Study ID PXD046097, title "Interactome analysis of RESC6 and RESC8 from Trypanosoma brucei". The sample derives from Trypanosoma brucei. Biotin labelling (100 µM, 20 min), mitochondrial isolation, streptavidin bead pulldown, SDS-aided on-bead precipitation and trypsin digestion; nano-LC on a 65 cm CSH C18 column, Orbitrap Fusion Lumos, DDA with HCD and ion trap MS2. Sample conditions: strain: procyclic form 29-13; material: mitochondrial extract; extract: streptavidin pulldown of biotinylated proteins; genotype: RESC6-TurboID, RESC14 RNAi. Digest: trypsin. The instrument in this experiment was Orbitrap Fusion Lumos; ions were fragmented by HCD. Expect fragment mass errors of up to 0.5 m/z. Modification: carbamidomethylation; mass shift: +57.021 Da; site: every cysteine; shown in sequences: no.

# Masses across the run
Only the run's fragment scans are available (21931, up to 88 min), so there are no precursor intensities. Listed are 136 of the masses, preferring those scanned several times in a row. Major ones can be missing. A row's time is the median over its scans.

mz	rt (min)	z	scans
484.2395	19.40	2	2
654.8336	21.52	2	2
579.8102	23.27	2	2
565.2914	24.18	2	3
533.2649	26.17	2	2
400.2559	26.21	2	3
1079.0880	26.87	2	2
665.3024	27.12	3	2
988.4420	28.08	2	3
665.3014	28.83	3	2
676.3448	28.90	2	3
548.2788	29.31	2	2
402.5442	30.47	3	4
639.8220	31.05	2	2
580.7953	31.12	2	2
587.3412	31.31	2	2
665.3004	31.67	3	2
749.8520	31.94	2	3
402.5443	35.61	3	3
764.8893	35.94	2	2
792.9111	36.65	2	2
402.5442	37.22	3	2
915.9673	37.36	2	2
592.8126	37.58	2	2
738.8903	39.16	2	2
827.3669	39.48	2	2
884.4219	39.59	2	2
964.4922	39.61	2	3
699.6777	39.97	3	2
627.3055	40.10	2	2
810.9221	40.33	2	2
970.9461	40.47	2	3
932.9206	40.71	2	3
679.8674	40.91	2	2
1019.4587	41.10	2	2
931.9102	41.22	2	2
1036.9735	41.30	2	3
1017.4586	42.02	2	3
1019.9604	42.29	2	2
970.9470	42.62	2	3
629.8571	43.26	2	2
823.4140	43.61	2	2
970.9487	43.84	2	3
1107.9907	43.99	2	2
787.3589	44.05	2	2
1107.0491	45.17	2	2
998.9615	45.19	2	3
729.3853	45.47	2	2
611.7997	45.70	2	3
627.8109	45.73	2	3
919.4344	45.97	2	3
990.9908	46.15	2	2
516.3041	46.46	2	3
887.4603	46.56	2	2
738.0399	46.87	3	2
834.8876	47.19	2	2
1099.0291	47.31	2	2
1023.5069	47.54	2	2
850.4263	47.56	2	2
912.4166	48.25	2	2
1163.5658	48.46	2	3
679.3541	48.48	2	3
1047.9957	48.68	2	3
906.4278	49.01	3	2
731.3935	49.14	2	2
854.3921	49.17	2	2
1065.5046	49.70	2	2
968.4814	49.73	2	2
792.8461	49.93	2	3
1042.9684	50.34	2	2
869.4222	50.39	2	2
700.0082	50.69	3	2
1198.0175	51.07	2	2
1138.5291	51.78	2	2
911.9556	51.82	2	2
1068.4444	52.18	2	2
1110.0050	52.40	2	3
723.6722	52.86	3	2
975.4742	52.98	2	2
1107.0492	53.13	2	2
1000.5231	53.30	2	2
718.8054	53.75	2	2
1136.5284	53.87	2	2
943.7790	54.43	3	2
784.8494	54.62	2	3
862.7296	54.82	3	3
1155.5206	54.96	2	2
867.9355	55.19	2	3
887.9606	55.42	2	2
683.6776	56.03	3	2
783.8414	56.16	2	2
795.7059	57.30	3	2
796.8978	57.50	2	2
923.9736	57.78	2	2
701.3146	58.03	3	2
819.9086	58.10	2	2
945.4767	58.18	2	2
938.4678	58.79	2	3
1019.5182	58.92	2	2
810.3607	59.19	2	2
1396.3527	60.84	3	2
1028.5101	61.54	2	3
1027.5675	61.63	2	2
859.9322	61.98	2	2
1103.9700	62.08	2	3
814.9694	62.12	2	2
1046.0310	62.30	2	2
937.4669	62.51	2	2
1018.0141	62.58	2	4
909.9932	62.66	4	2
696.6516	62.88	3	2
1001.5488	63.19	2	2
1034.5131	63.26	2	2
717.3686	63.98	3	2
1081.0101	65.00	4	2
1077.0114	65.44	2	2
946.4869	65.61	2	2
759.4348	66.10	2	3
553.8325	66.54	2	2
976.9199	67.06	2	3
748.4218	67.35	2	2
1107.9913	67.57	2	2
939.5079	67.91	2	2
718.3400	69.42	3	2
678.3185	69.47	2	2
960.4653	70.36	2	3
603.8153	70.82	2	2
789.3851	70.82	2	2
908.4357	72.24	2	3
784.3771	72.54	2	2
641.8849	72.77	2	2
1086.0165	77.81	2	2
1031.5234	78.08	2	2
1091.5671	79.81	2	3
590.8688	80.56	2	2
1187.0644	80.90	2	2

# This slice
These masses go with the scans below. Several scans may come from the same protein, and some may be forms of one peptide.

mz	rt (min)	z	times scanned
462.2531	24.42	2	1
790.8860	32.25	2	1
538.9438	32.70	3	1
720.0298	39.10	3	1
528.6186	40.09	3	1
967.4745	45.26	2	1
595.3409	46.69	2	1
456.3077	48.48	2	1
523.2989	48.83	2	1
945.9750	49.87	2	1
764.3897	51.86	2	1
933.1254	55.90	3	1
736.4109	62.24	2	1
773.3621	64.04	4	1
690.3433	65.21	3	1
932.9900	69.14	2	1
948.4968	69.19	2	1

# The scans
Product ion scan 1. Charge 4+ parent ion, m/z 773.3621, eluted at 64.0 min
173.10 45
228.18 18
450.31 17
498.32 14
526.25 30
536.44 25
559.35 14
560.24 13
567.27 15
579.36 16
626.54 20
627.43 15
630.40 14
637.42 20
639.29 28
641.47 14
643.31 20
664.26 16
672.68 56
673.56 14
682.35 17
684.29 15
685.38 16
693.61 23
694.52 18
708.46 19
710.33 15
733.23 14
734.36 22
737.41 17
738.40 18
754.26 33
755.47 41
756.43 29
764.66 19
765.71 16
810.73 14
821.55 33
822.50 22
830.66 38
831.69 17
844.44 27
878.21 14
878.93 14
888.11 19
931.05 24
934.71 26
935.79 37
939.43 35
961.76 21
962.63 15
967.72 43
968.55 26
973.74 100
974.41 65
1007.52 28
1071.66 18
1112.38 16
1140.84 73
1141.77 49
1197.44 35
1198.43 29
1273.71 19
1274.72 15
Fragment assignments:
  173.10 b2
  450.31 y3
  536.44 y8^2
  579.36 y4
  637.42 y10^2
  708.46 y5
  821.55 y6
  822.50 y6+i
  830.66 y13^2
  888.11 y14^2
  934.71 y7
  961.76 y15^2
  973.74 y25^3
  1007.52 y26^3
  1071.66 y8
  1112.38 y18^2
  1140.84 y19^2
  1197.44 y20^2
  1273.71 y10
  1274.72 y10+i
Suggested sequence: ATN(deam)GDTHLGGEDFDLCLSDHILEEFRK
Est. probability: 30%
Other possibilities: ATNGDTHLGGEDFDLCLSDHILEEFRK with an M+1 precursor, 15%; other, 55%

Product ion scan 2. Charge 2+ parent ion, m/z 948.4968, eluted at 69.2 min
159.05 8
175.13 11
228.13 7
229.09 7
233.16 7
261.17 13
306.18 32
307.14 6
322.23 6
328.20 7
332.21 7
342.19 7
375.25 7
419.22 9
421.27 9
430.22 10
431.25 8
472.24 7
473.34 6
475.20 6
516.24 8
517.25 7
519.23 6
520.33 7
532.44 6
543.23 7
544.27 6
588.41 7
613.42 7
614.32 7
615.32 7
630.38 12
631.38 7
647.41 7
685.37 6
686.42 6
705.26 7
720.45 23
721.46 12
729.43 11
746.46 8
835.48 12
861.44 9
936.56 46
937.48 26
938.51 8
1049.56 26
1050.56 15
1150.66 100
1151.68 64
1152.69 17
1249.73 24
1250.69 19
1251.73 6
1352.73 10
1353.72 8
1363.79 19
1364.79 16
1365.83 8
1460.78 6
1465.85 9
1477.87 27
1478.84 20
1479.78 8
Fragment assignments:
  159.05 b2
  175.13 y1
  306.18 b3
  322.23 y2
  419.22 b4
  421.27 y3
  516.24 b5-NH3
  520.33 y4
  630.38 b6-NH3
  647.41 b6
  720.45 y6
  721.46 y6+i
  729.43 b7-NH3
  746.46 b7
  835.48 y7
  936.56 y8
  937.48 y8+i
  1049.56 y9
  1050.56 y9+i
  1150.66 y10
  1151.68 y10+i
  1249.73 y11
  1250.69 y11+i
  1363.79 y12
  1364.79 y12+i
  1460.78 y13-NH3
  1477.87 y13
  1478.84 y13+i
Suggested sequence: SAFLNNVTITDAEVVFR
Est. probability: 99%

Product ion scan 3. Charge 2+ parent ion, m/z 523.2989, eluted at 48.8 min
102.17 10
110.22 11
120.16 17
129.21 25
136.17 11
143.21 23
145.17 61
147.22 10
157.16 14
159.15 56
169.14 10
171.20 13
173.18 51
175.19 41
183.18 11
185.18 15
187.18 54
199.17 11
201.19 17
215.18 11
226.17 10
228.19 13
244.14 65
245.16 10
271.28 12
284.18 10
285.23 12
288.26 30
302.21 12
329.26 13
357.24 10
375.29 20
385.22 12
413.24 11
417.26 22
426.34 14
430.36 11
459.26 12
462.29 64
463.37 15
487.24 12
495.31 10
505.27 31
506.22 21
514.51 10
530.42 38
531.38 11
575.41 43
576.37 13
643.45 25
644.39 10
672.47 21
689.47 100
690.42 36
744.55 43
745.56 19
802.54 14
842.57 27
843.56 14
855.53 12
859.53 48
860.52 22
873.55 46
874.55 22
Fragment assignments:
  145.17 a2
  157.16 y1-H2O
  173.18 b2
  175.19 y1
  271.28 y2-NH3
  284.18 b3-H2O
  288.26 y2
  302.21 b3
  375.29 a4
  385.22 b4-H2O
  417.26 y3
  514.51 precursor-H2O^2
  530.42 y4
  531.38 y4+i
  643.45 y5
  644.39 y5+i
  744.55 y6
  745.56 y6+i
  855.53 y7-H2O
  873.55 y7
  874.55 y7+i
Suggested sequence: TAETILELR
Est. probability: 99%

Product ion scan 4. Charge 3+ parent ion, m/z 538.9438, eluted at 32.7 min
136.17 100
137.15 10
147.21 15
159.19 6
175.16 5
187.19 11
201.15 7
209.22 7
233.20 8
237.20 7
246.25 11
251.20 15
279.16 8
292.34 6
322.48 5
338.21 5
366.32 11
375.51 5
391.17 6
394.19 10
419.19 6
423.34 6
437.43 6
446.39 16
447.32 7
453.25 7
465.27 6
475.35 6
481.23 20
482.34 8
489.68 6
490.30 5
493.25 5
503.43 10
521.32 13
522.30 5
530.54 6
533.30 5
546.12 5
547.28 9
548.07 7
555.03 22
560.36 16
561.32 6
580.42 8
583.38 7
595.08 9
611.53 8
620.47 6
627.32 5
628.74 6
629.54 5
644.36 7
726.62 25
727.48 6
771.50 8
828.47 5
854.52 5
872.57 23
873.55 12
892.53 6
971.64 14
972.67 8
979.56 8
Fragment assignments:
  136.17 Imm-Y
  147.21 y1
  246.25 y2
  251.20 a2
  279.16 b2
  394.19 b3
  446.39 y4
  555.03 y10^2
  583.38 y5
  611.53 y11^2
  644.36 b5
  726.62 y13^2
  771.50 y7
  854.52 y8-H2O
  872.57 y8
  873.55 y8+i
  971.64 y9
  972.67 y9+i
Suggested sequence: YDDLHVTSTHSLVK
Est. probability: 99%

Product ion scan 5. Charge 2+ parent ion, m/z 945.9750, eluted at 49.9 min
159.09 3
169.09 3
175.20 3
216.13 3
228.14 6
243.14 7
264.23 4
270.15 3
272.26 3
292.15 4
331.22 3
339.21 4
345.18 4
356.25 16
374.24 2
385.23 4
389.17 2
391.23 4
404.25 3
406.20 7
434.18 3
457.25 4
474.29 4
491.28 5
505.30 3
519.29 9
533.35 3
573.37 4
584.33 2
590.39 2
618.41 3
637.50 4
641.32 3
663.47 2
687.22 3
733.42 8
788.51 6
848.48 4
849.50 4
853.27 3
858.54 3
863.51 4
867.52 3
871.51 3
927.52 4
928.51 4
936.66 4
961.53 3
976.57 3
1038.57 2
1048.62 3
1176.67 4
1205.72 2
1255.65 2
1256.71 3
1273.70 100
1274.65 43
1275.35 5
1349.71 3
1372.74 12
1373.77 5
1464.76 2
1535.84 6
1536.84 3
Fragment assignments:
  175.20 y1
  228.14 b2
  339.21 b3-NH3
  356.25 b3
  491.28 a4
  519.29 b4
  533.35 y4
  590.39 a5
  618.41 b5
  637.50 y11^2
  733.42 y6
  848.48 y7
  961.53 y8
  1176.67 y10
  1255.65 y11-H2O
  1256.71 y11-NH3
  1273.70 y11
  1274.65 y11+i
  1372.74 y12
  1373.77 y12+i
  1535.84 y13
  1536.84 y13+i
Suggested sequence: LNQYVPSQLDAEQVMR
Est. probability: 99%

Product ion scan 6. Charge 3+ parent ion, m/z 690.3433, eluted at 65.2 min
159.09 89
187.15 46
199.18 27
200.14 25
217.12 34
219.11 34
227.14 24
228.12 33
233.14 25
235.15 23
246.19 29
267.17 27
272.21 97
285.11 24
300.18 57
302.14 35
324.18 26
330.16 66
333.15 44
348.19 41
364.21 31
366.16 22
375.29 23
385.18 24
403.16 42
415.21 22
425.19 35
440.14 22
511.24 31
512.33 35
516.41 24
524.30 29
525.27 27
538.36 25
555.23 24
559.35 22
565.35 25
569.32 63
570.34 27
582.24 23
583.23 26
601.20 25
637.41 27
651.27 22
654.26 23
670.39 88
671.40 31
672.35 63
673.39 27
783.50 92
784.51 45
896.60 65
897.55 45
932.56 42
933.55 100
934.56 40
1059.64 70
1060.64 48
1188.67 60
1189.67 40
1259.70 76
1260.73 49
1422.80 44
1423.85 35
Fragment assignments:
  159.09 Imm-W
  228.12 y2-H2O
  246.19 y2
  272.21 a2
  285.11 y5^2
  300.18 b2
  324.18 b5^2
  375.29 y3
  415.21 b3
  512.33 y4
  516.41 b4
  569.32 y5
  570.34 y5+i
  670.39 y6
  671.40 y6+i
  783.50 y7
  784.51 y7+i
  896.60 y8
  897.55 y8+i
  1059.64 y9
  1060.64 y9+i
  1188.67 y10
  1189.67 y10+i
  1259.70 y11
  1260.73 y11+i
  1422.80 y12
  1423.85 y12+i
Suggested sequence: IWDTMYAEYLLTGHEVK
Est. probability: 99%

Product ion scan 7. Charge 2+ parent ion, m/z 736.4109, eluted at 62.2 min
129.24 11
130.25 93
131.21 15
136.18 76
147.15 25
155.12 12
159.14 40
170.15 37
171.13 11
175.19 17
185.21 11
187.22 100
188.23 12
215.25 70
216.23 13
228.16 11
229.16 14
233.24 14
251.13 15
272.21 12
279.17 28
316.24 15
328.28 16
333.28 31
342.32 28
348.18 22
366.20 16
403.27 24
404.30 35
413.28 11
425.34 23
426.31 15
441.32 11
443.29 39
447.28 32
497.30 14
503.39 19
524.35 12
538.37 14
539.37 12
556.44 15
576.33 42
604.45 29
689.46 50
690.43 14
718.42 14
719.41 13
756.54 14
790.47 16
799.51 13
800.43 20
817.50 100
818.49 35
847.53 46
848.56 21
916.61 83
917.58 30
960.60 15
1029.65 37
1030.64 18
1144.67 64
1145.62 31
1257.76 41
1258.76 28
Fragment assignments:
  175.19 y1
  187.22 a2
  215.25 b2
  328.28 b3
  342.32 y3-H2O
  425.34 b4-H2O
  443.29 b4
  447.28 y4
  538.37 b5-H2O
  556.44 b5
  576.33 y5
  689.46 y6
  690.43 y6+i
  799.51 y7-H2O
  800.43 y7-NH3
  817.50 y7
  818.49 y7+i
  916.61 y8
  917.58 y8+i
  1029.65 y9
  1030.64 y9+i
  1144.67 y10
  1145.62 y10+i
  1257.76 y11
  1258.76 y11+i
Suggested sequence: TLLDLVQIESQGR
Est. probability: 99%

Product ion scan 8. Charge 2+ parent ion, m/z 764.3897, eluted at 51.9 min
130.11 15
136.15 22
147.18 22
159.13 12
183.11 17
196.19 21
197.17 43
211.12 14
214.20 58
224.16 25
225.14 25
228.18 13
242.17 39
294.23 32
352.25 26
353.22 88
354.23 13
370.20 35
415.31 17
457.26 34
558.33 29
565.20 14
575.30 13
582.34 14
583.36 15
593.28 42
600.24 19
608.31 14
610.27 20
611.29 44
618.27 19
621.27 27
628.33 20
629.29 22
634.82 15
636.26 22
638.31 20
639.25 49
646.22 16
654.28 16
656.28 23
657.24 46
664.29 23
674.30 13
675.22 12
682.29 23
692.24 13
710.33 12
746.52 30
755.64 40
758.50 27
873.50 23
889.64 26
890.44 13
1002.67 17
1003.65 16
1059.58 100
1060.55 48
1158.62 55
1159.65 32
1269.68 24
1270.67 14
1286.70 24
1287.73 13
Fragment assignments:
  130.11 y1-NH3
  136.15 Imm-Y
  147.18 y1
  214.20 a2
  224.16 b2-H2O
  242.17 b2
  294.23 y2
  352.25 b3-H2O
  353.22 b3-NH3
  354.23 b3-NH3+i
  370.20 b3
  457.26 y3
  558.33 y4
  638.31 b6-NH3
  755.64 precursor-H2O^2
  758.50 y6
  873.50 y7
  1059.58 y9
  1060.55 y9+i
  1158.62 y10
  1159.65 y10+i
  1269.68 y11-NH3
  1270.67 y11-NH3+i
  1286.70 y11
  1287.73 y11+i
Suggested sequence: QLQVGEDSLTYFK
Est. probability: 99%

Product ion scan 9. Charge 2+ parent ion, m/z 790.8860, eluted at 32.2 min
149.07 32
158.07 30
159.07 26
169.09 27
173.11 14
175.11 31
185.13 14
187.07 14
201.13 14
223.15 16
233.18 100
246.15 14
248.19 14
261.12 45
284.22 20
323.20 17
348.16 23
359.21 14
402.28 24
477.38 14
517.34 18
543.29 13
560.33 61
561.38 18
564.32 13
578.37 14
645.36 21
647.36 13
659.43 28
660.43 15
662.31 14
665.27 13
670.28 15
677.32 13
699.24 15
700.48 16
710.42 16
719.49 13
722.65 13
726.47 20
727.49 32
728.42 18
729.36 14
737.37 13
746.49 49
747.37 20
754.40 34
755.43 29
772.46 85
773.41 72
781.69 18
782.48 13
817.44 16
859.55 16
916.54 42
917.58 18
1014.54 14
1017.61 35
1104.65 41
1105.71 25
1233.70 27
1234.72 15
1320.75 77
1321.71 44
Fragment assignments:
  175.11 y1
  233.18 a2
  261.12 b2
  348.16 b3
  402.28 y3
  477.38 b4
  517.34 y4
  564.32 b5
  645.36 y5
  647.36 b6-H2O
  665.27 b6
  746.49 y6
  747.37 y6+i
  817.44 b8-H2O
  859.55 y7
  916.54 y8
  917.58 y8+i
  1017.61 y9
  1104.65 y10
  1105.71 y10+i
  1233.70 y11
  1234.72 y11+i
  1320.75 y12
  1321.71 y12+i
Suggested sequence: M(ox)ISESTGLTQDQVR
Est. probability: 99%

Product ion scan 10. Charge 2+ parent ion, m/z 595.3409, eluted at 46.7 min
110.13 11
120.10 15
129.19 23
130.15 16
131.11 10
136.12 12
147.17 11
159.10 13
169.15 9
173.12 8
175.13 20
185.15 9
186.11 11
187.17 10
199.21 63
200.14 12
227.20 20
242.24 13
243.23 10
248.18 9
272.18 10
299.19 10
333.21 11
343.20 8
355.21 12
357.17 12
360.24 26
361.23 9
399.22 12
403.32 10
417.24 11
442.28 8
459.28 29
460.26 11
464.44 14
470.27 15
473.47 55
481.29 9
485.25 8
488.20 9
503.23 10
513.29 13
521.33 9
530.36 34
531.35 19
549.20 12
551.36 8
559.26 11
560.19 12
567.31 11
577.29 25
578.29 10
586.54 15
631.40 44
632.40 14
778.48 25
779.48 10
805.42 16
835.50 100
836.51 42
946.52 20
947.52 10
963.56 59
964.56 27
Fragment assignments:
  120.10 Imm-F
  175.13 y1
  199.21 a2
  227.20 b2
  272.18 y2-NH3
  343.20 y3-NH3
  355.21 b3
  360.24 y3
  442.28 y4-NH3
  459.28 y4
  460.26 y4+i
  473.47 y9-H2O^2
  513.29 y5-NH3
  530.36 y5
  586.54 precursor-H2O^2
  631.40 y6
  632.40 y6+i
  778.48 y7
  779.48 y7+i
  835.50 y8
  836.51 y8+i
  946.52 y9-NH3
  947.52 y9-NH3+i
  963.56 y9
  964.56 y9+i
Suggested sequence: LLQGFTAVANR
Est. probability: 99%

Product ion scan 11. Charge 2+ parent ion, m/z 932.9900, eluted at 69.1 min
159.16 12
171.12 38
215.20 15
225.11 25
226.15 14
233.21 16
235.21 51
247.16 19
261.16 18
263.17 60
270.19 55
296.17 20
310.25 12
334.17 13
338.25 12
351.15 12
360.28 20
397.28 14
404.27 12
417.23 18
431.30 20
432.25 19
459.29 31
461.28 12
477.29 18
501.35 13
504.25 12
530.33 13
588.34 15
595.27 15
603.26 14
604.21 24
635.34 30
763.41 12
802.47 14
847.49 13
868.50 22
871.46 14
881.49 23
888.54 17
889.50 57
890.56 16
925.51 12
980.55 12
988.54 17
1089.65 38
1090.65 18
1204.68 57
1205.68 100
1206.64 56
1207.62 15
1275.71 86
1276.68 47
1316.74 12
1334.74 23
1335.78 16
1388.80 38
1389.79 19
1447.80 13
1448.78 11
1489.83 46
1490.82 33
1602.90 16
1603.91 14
Fragment assignments:
  235.21 a2
  263.17 b2
  338.25 y2
  459.29 b4-H2O
  477.29 b4
  501.35 y3
  588.34 y4
  802.47 y6
  871.46 y7-H2O
  889.50 y7
  890.56 y7+i
  988.54 y8
  1089.65 y9
  1090.65 y9+i
  1204.68 y10
  1275.71 y11
  1276.68 y11+i
  1388.80 y12
  1389.79 y12+i
  1489.83 y13
  1490.82 y13+i
  1602.90 y14
  1603.91 y14+i
Suggested sequence: YVITLADTVSTLSYYR
Est. probability: 99%

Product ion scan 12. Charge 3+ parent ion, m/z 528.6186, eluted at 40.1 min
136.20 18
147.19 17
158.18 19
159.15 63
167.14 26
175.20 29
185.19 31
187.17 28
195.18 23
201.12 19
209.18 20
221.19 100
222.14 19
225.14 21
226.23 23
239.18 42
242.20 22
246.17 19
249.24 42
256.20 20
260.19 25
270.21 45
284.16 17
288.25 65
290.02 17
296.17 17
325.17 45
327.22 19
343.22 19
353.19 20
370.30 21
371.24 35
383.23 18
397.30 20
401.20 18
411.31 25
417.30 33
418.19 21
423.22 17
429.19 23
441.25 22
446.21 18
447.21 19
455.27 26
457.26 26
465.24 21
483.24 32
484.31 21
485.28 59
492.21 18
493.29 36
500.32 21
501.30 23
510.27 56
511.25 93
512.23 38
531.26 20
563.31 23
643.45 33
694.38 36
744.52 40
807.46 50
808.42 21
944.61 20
Relative to scan 3, the neutral mass is about 538.25 Da heavier. The peaks in common include that scan's y1, y2, y3, y5 and y6.
Fragment assignments:
  158.18 y1-NH3
  175.20 y1
  209.18 y3^2
  221.19 b2-H2O
  239.18 b2
  270.21 y2-H2O or b5^2
  288.25 y2
  296.17 b3
  383.23 a4
  411.31 b4
  417.30 y3
  643.45 y5
  744.52 y6
  944.61 y8
Suggested sequence: THGDKTAETILELR
Est. probability: 99%

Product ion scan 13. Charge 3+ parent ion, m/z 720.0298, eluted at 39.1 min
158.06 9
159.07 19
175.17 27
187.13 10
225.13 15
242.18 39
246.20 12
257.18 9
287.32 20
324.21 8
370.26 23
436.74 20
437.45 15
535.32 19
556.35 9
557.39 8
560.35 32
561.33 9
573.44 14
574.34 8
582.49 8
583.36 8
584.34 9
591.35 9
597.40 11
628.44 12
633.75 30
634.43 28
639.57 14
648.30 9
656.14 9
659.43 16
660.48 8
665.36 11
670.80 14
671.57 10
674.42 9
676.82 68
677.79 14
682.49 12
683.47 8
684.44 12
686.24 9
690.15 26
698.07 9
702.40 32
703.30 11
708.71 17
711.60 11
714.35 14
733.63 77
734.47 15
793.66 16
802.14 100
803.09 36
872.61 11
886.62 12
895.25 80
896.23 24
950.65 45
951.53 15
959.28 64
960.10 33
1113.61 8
Fragment assignments:
  159.07 Imm-W
  175.17 y1
  225.13 b2-NH3
  242.18 b2
  287.32 y4^2 or y2-NH3
  370.26 b3
  436.74 y7^2
  535.32 y13^3
  556.35 b4
  573.44 y4
  639.57 y10^2
  690.15 y11^2
  714.35 precursor-H2O^3
  733.63 y12^2
  802.14 y13^2
  872.61 y7
  895.25 y14^2
  959.28 y15^2
Suggested sequence: LQQWHSTIYESPDRLER
Est. probability: 99%

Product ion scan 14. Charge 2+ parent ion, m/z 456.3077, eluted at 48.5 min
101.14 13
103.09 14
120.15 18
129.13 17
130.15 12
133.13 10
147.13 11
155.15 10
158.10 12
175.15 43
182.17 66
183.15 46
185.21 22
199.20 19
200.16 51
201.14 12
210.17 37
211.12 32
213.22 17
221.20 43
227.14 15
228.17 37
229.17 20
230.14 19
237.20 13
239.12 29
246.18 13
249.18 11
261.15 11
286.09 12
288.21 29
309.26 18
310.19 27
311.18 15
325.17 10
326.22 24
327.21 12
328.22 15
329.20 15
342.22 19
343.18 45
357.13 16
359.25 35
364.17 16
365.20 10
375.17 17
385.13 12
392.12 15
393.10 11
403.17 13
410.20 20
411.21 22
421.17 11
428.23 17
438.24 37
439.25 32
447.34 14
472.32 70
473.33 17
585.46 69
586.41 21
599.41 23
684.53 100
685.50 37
Fragment assignments:
  101.14 a1
  158.10 y1-NH3
  175.15 y1
  200.16 a2
  210.17 b2-H2O
  228.17 b2
  246.18 y2
  309.26 b3-H2O
  310.19 b3-NH3
  327.21 b3
  342.22 y3-NH3
  359.25 y3
  447.34 precursor-H2O^2
  472.32 y4
  473.33 y4+i
  585.46 y5
  586.41 y5+i
  684.53 y6
  685.50 y6+i
Suggested sequence: QVVIILAR
Est. probability: 99%

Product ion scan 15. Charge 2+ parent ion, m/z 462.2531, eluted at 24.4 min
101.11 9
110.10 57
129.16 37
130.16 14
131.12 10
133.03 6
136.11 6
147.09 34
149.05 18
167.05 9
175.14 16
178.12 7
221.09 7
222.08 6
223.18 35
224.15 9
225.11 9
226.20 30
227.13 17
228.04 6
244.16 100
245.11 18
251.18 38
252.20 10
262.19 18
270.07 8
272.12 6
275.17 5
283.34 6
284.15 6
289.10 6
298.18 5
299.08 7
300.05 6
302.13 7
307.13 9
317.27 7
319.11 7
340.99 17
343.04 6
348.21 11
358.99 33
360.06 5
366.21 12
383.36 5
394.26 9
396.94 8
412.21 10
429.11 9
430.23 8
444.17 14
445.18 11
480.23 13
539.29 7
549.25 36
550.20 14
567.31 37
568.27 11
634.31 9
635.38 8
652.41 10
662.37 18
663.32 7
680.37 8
Fragment assignments:
  129.16 y1-H2O
  147.09 y1
  223.18 a2
  226.20 y2-H2O
  244.16 y2
  251.18 b2
  348.21 b3-H2O
  366.21 b3
  444.17 y4
  480.23 b4
  539.29 a5
  549.25 b5-H2O
  567.31 b5
  568.27 b5+i
  662.37 b6-H2O
  680.37 b6
Suggested sequence: HLDNSIPK
Est. probability: 99%

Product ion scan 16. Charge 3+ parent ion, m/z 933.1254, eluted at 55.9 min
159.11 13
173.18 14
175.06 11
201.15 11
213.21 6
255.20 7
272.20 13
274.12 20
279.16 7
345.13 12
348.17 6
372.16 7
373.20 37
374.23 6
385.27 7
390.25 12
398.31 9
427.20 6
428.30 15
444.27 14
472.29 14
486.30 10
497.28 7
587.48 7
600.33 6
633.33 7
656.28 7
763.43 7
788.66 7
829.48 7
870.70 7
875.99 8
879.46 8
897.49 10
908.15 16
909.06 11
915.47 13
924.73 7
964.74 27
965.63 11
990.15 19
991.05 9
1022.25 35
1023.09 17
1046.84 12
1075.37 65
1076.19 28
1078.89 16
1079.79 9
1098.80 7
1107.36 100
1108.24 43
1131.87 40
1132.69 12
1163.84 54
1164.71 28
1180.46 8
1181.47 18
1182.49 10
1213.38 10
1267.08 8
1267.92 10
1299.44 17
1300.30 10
Fragment assignments:
  173.18 a2
  175.06 y1
  201.15 b2
  255.20 y2-NH3
  272.20 y2
  345.13 a4
  373.20 b4
  374.23 b4+i
  428.30 y3
  444.27 a5
  472.29 b5
  600.33 y5
  879.46 y15^2
  908.15 y16^2
  964.74 y17^2
  1022.25 y18^2
  1078.89 y19^2
  1107.36 y20^2
  1163.84 y21^2
  1213.38 y22^2
  1299.44 y24^2
Suggested sequence: VTGDVIGIDLGTTYSCVAVM(ox)EGDRPR
Est. probability: 99%

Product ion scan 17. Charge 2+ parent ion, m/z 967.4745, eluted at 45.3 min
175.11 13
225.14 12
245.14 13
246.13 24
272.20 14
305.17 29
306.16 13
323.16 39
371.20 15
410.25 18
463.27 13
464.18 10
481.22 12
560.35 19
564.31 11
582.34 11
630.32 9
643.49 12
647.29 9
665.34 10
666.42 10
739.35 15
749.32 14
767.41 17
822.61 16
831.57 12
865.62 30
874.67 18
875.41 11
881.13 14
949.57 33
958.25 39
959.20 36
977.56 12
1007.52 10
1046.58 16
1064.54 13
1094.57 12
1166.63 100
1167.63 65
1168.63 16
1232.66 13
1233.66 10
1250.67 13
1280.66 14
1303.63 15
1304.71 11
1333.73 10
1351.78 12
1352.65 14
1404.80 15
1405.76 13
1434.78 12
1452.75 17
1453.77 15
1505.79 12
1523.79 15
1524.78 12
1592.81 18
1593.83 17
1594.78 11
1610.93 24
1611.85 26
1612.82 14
Fragment assignments:
  175.11 y1
  272.20 y2 or b3
  371.20 y3
  630.32 b7
  749.32 b8-H2O
  767.41 b8
  831.57 y14^2 or b15^2
  881.13 y15^2
  958.25 precursor-H2O^2
  1166.63 y9
  1167.63 y9+i
  1303.63 y10
  1304.71 y10+i
  1404.80 y11
  1405.76 y11+i
Suggested sequence: TAVGEATHPCVFYEVPR with an M+1 precursor
Est. probability: 99%

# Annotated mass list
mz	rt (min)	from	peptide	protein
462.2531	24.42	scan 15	HLDNSIPK	DNA-directed DNA polymerase (Q386I5)
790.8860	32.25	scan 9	M(ox)ISESTGLTQDQVR	DNA-directed DNA polymerase (Q386I5)
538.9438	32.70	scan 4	YDDLHVTSTHSLVK	DNA-directed DNA polymerase (Q386I5)
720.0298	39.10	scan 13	LQQWHSTIYESPDRLER	DNA-directed DNA polymerase (Q386I5)
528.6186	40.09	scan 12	THGDKTAETILELR	DNA-directed DNA polymerase (Q386I5)
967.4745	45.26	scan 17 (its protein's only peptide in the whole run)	TAVGEATHPCVFYEVPR with an M+1 precursor	Tetrapyrrole methylase domain-containing protein (Q38DI8) (rests on one peptide)
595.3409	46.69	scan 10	LLQGFTAVANR	DNA-directed DNA polymerase (Q386I5)
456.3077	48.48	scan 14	QVVIILAR	DNA-directed DNA polymerase (Q386I5)
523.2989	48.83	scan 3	TAETILELR	DNA-directed DNA polymerase (Q386I5)
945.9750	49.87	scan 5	LNQYVPSQLDAEQVMR	DNA-directed DNA polymerase (Q386I5)
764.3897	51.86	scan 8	QLQVGEDSLTYFK	DNA-directed DNA polymerase (Q386I5)
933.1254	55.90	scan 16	VTGDVIGIDLGTTYSCVAVM(ox)EGDRPR	Tb06.4F7.750
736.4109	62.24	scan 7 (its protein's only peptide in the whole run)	TLLDLVQIESQGR	Tetrapyrrole methylase domain-containing protein (Q38DI8) (rests on one peptide)
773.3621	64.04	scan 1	ATN(deam)GDTHLGGEDFDLCLSDHILEEFRK (only a guess)	Tb06.4F7.750, if the peptide is right
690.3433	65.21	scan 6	IWDTMYAEYLLTGHEVK	DNA-directed DNA polymerase (Q386I5)
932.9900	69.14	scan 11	YVITLADTVSTLSYYR	DNA-directed DNA polymerase (Q386I5)
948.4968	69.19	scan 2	SAFLNNVTITDAEVVFR	DNA-directed DNA polymerase (Q386I5)

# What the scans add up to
- Scans 2, 3, 4, 5, 6, 8, 9, 10, 11, 12, 13, 14 and 15: 13 peptides of DNA-directed DNA polymerase (Tb11.02.0770, Q386I5). These scans cover residues 417-427, 478-511, 575-588, 634-650, 719-726, 765-772, 1037-1052, 1215-1230, 1239-1251, 1253-1266 and 1425-1438 of its 1629 residues.
- Scans 7 and 17: 2 peptides of Tetrapyrrole methylase domain-containing protein (Tb09.211.3170, Q38DI8). These scans cover residues 114-126 and 250-266 of its 418 residues.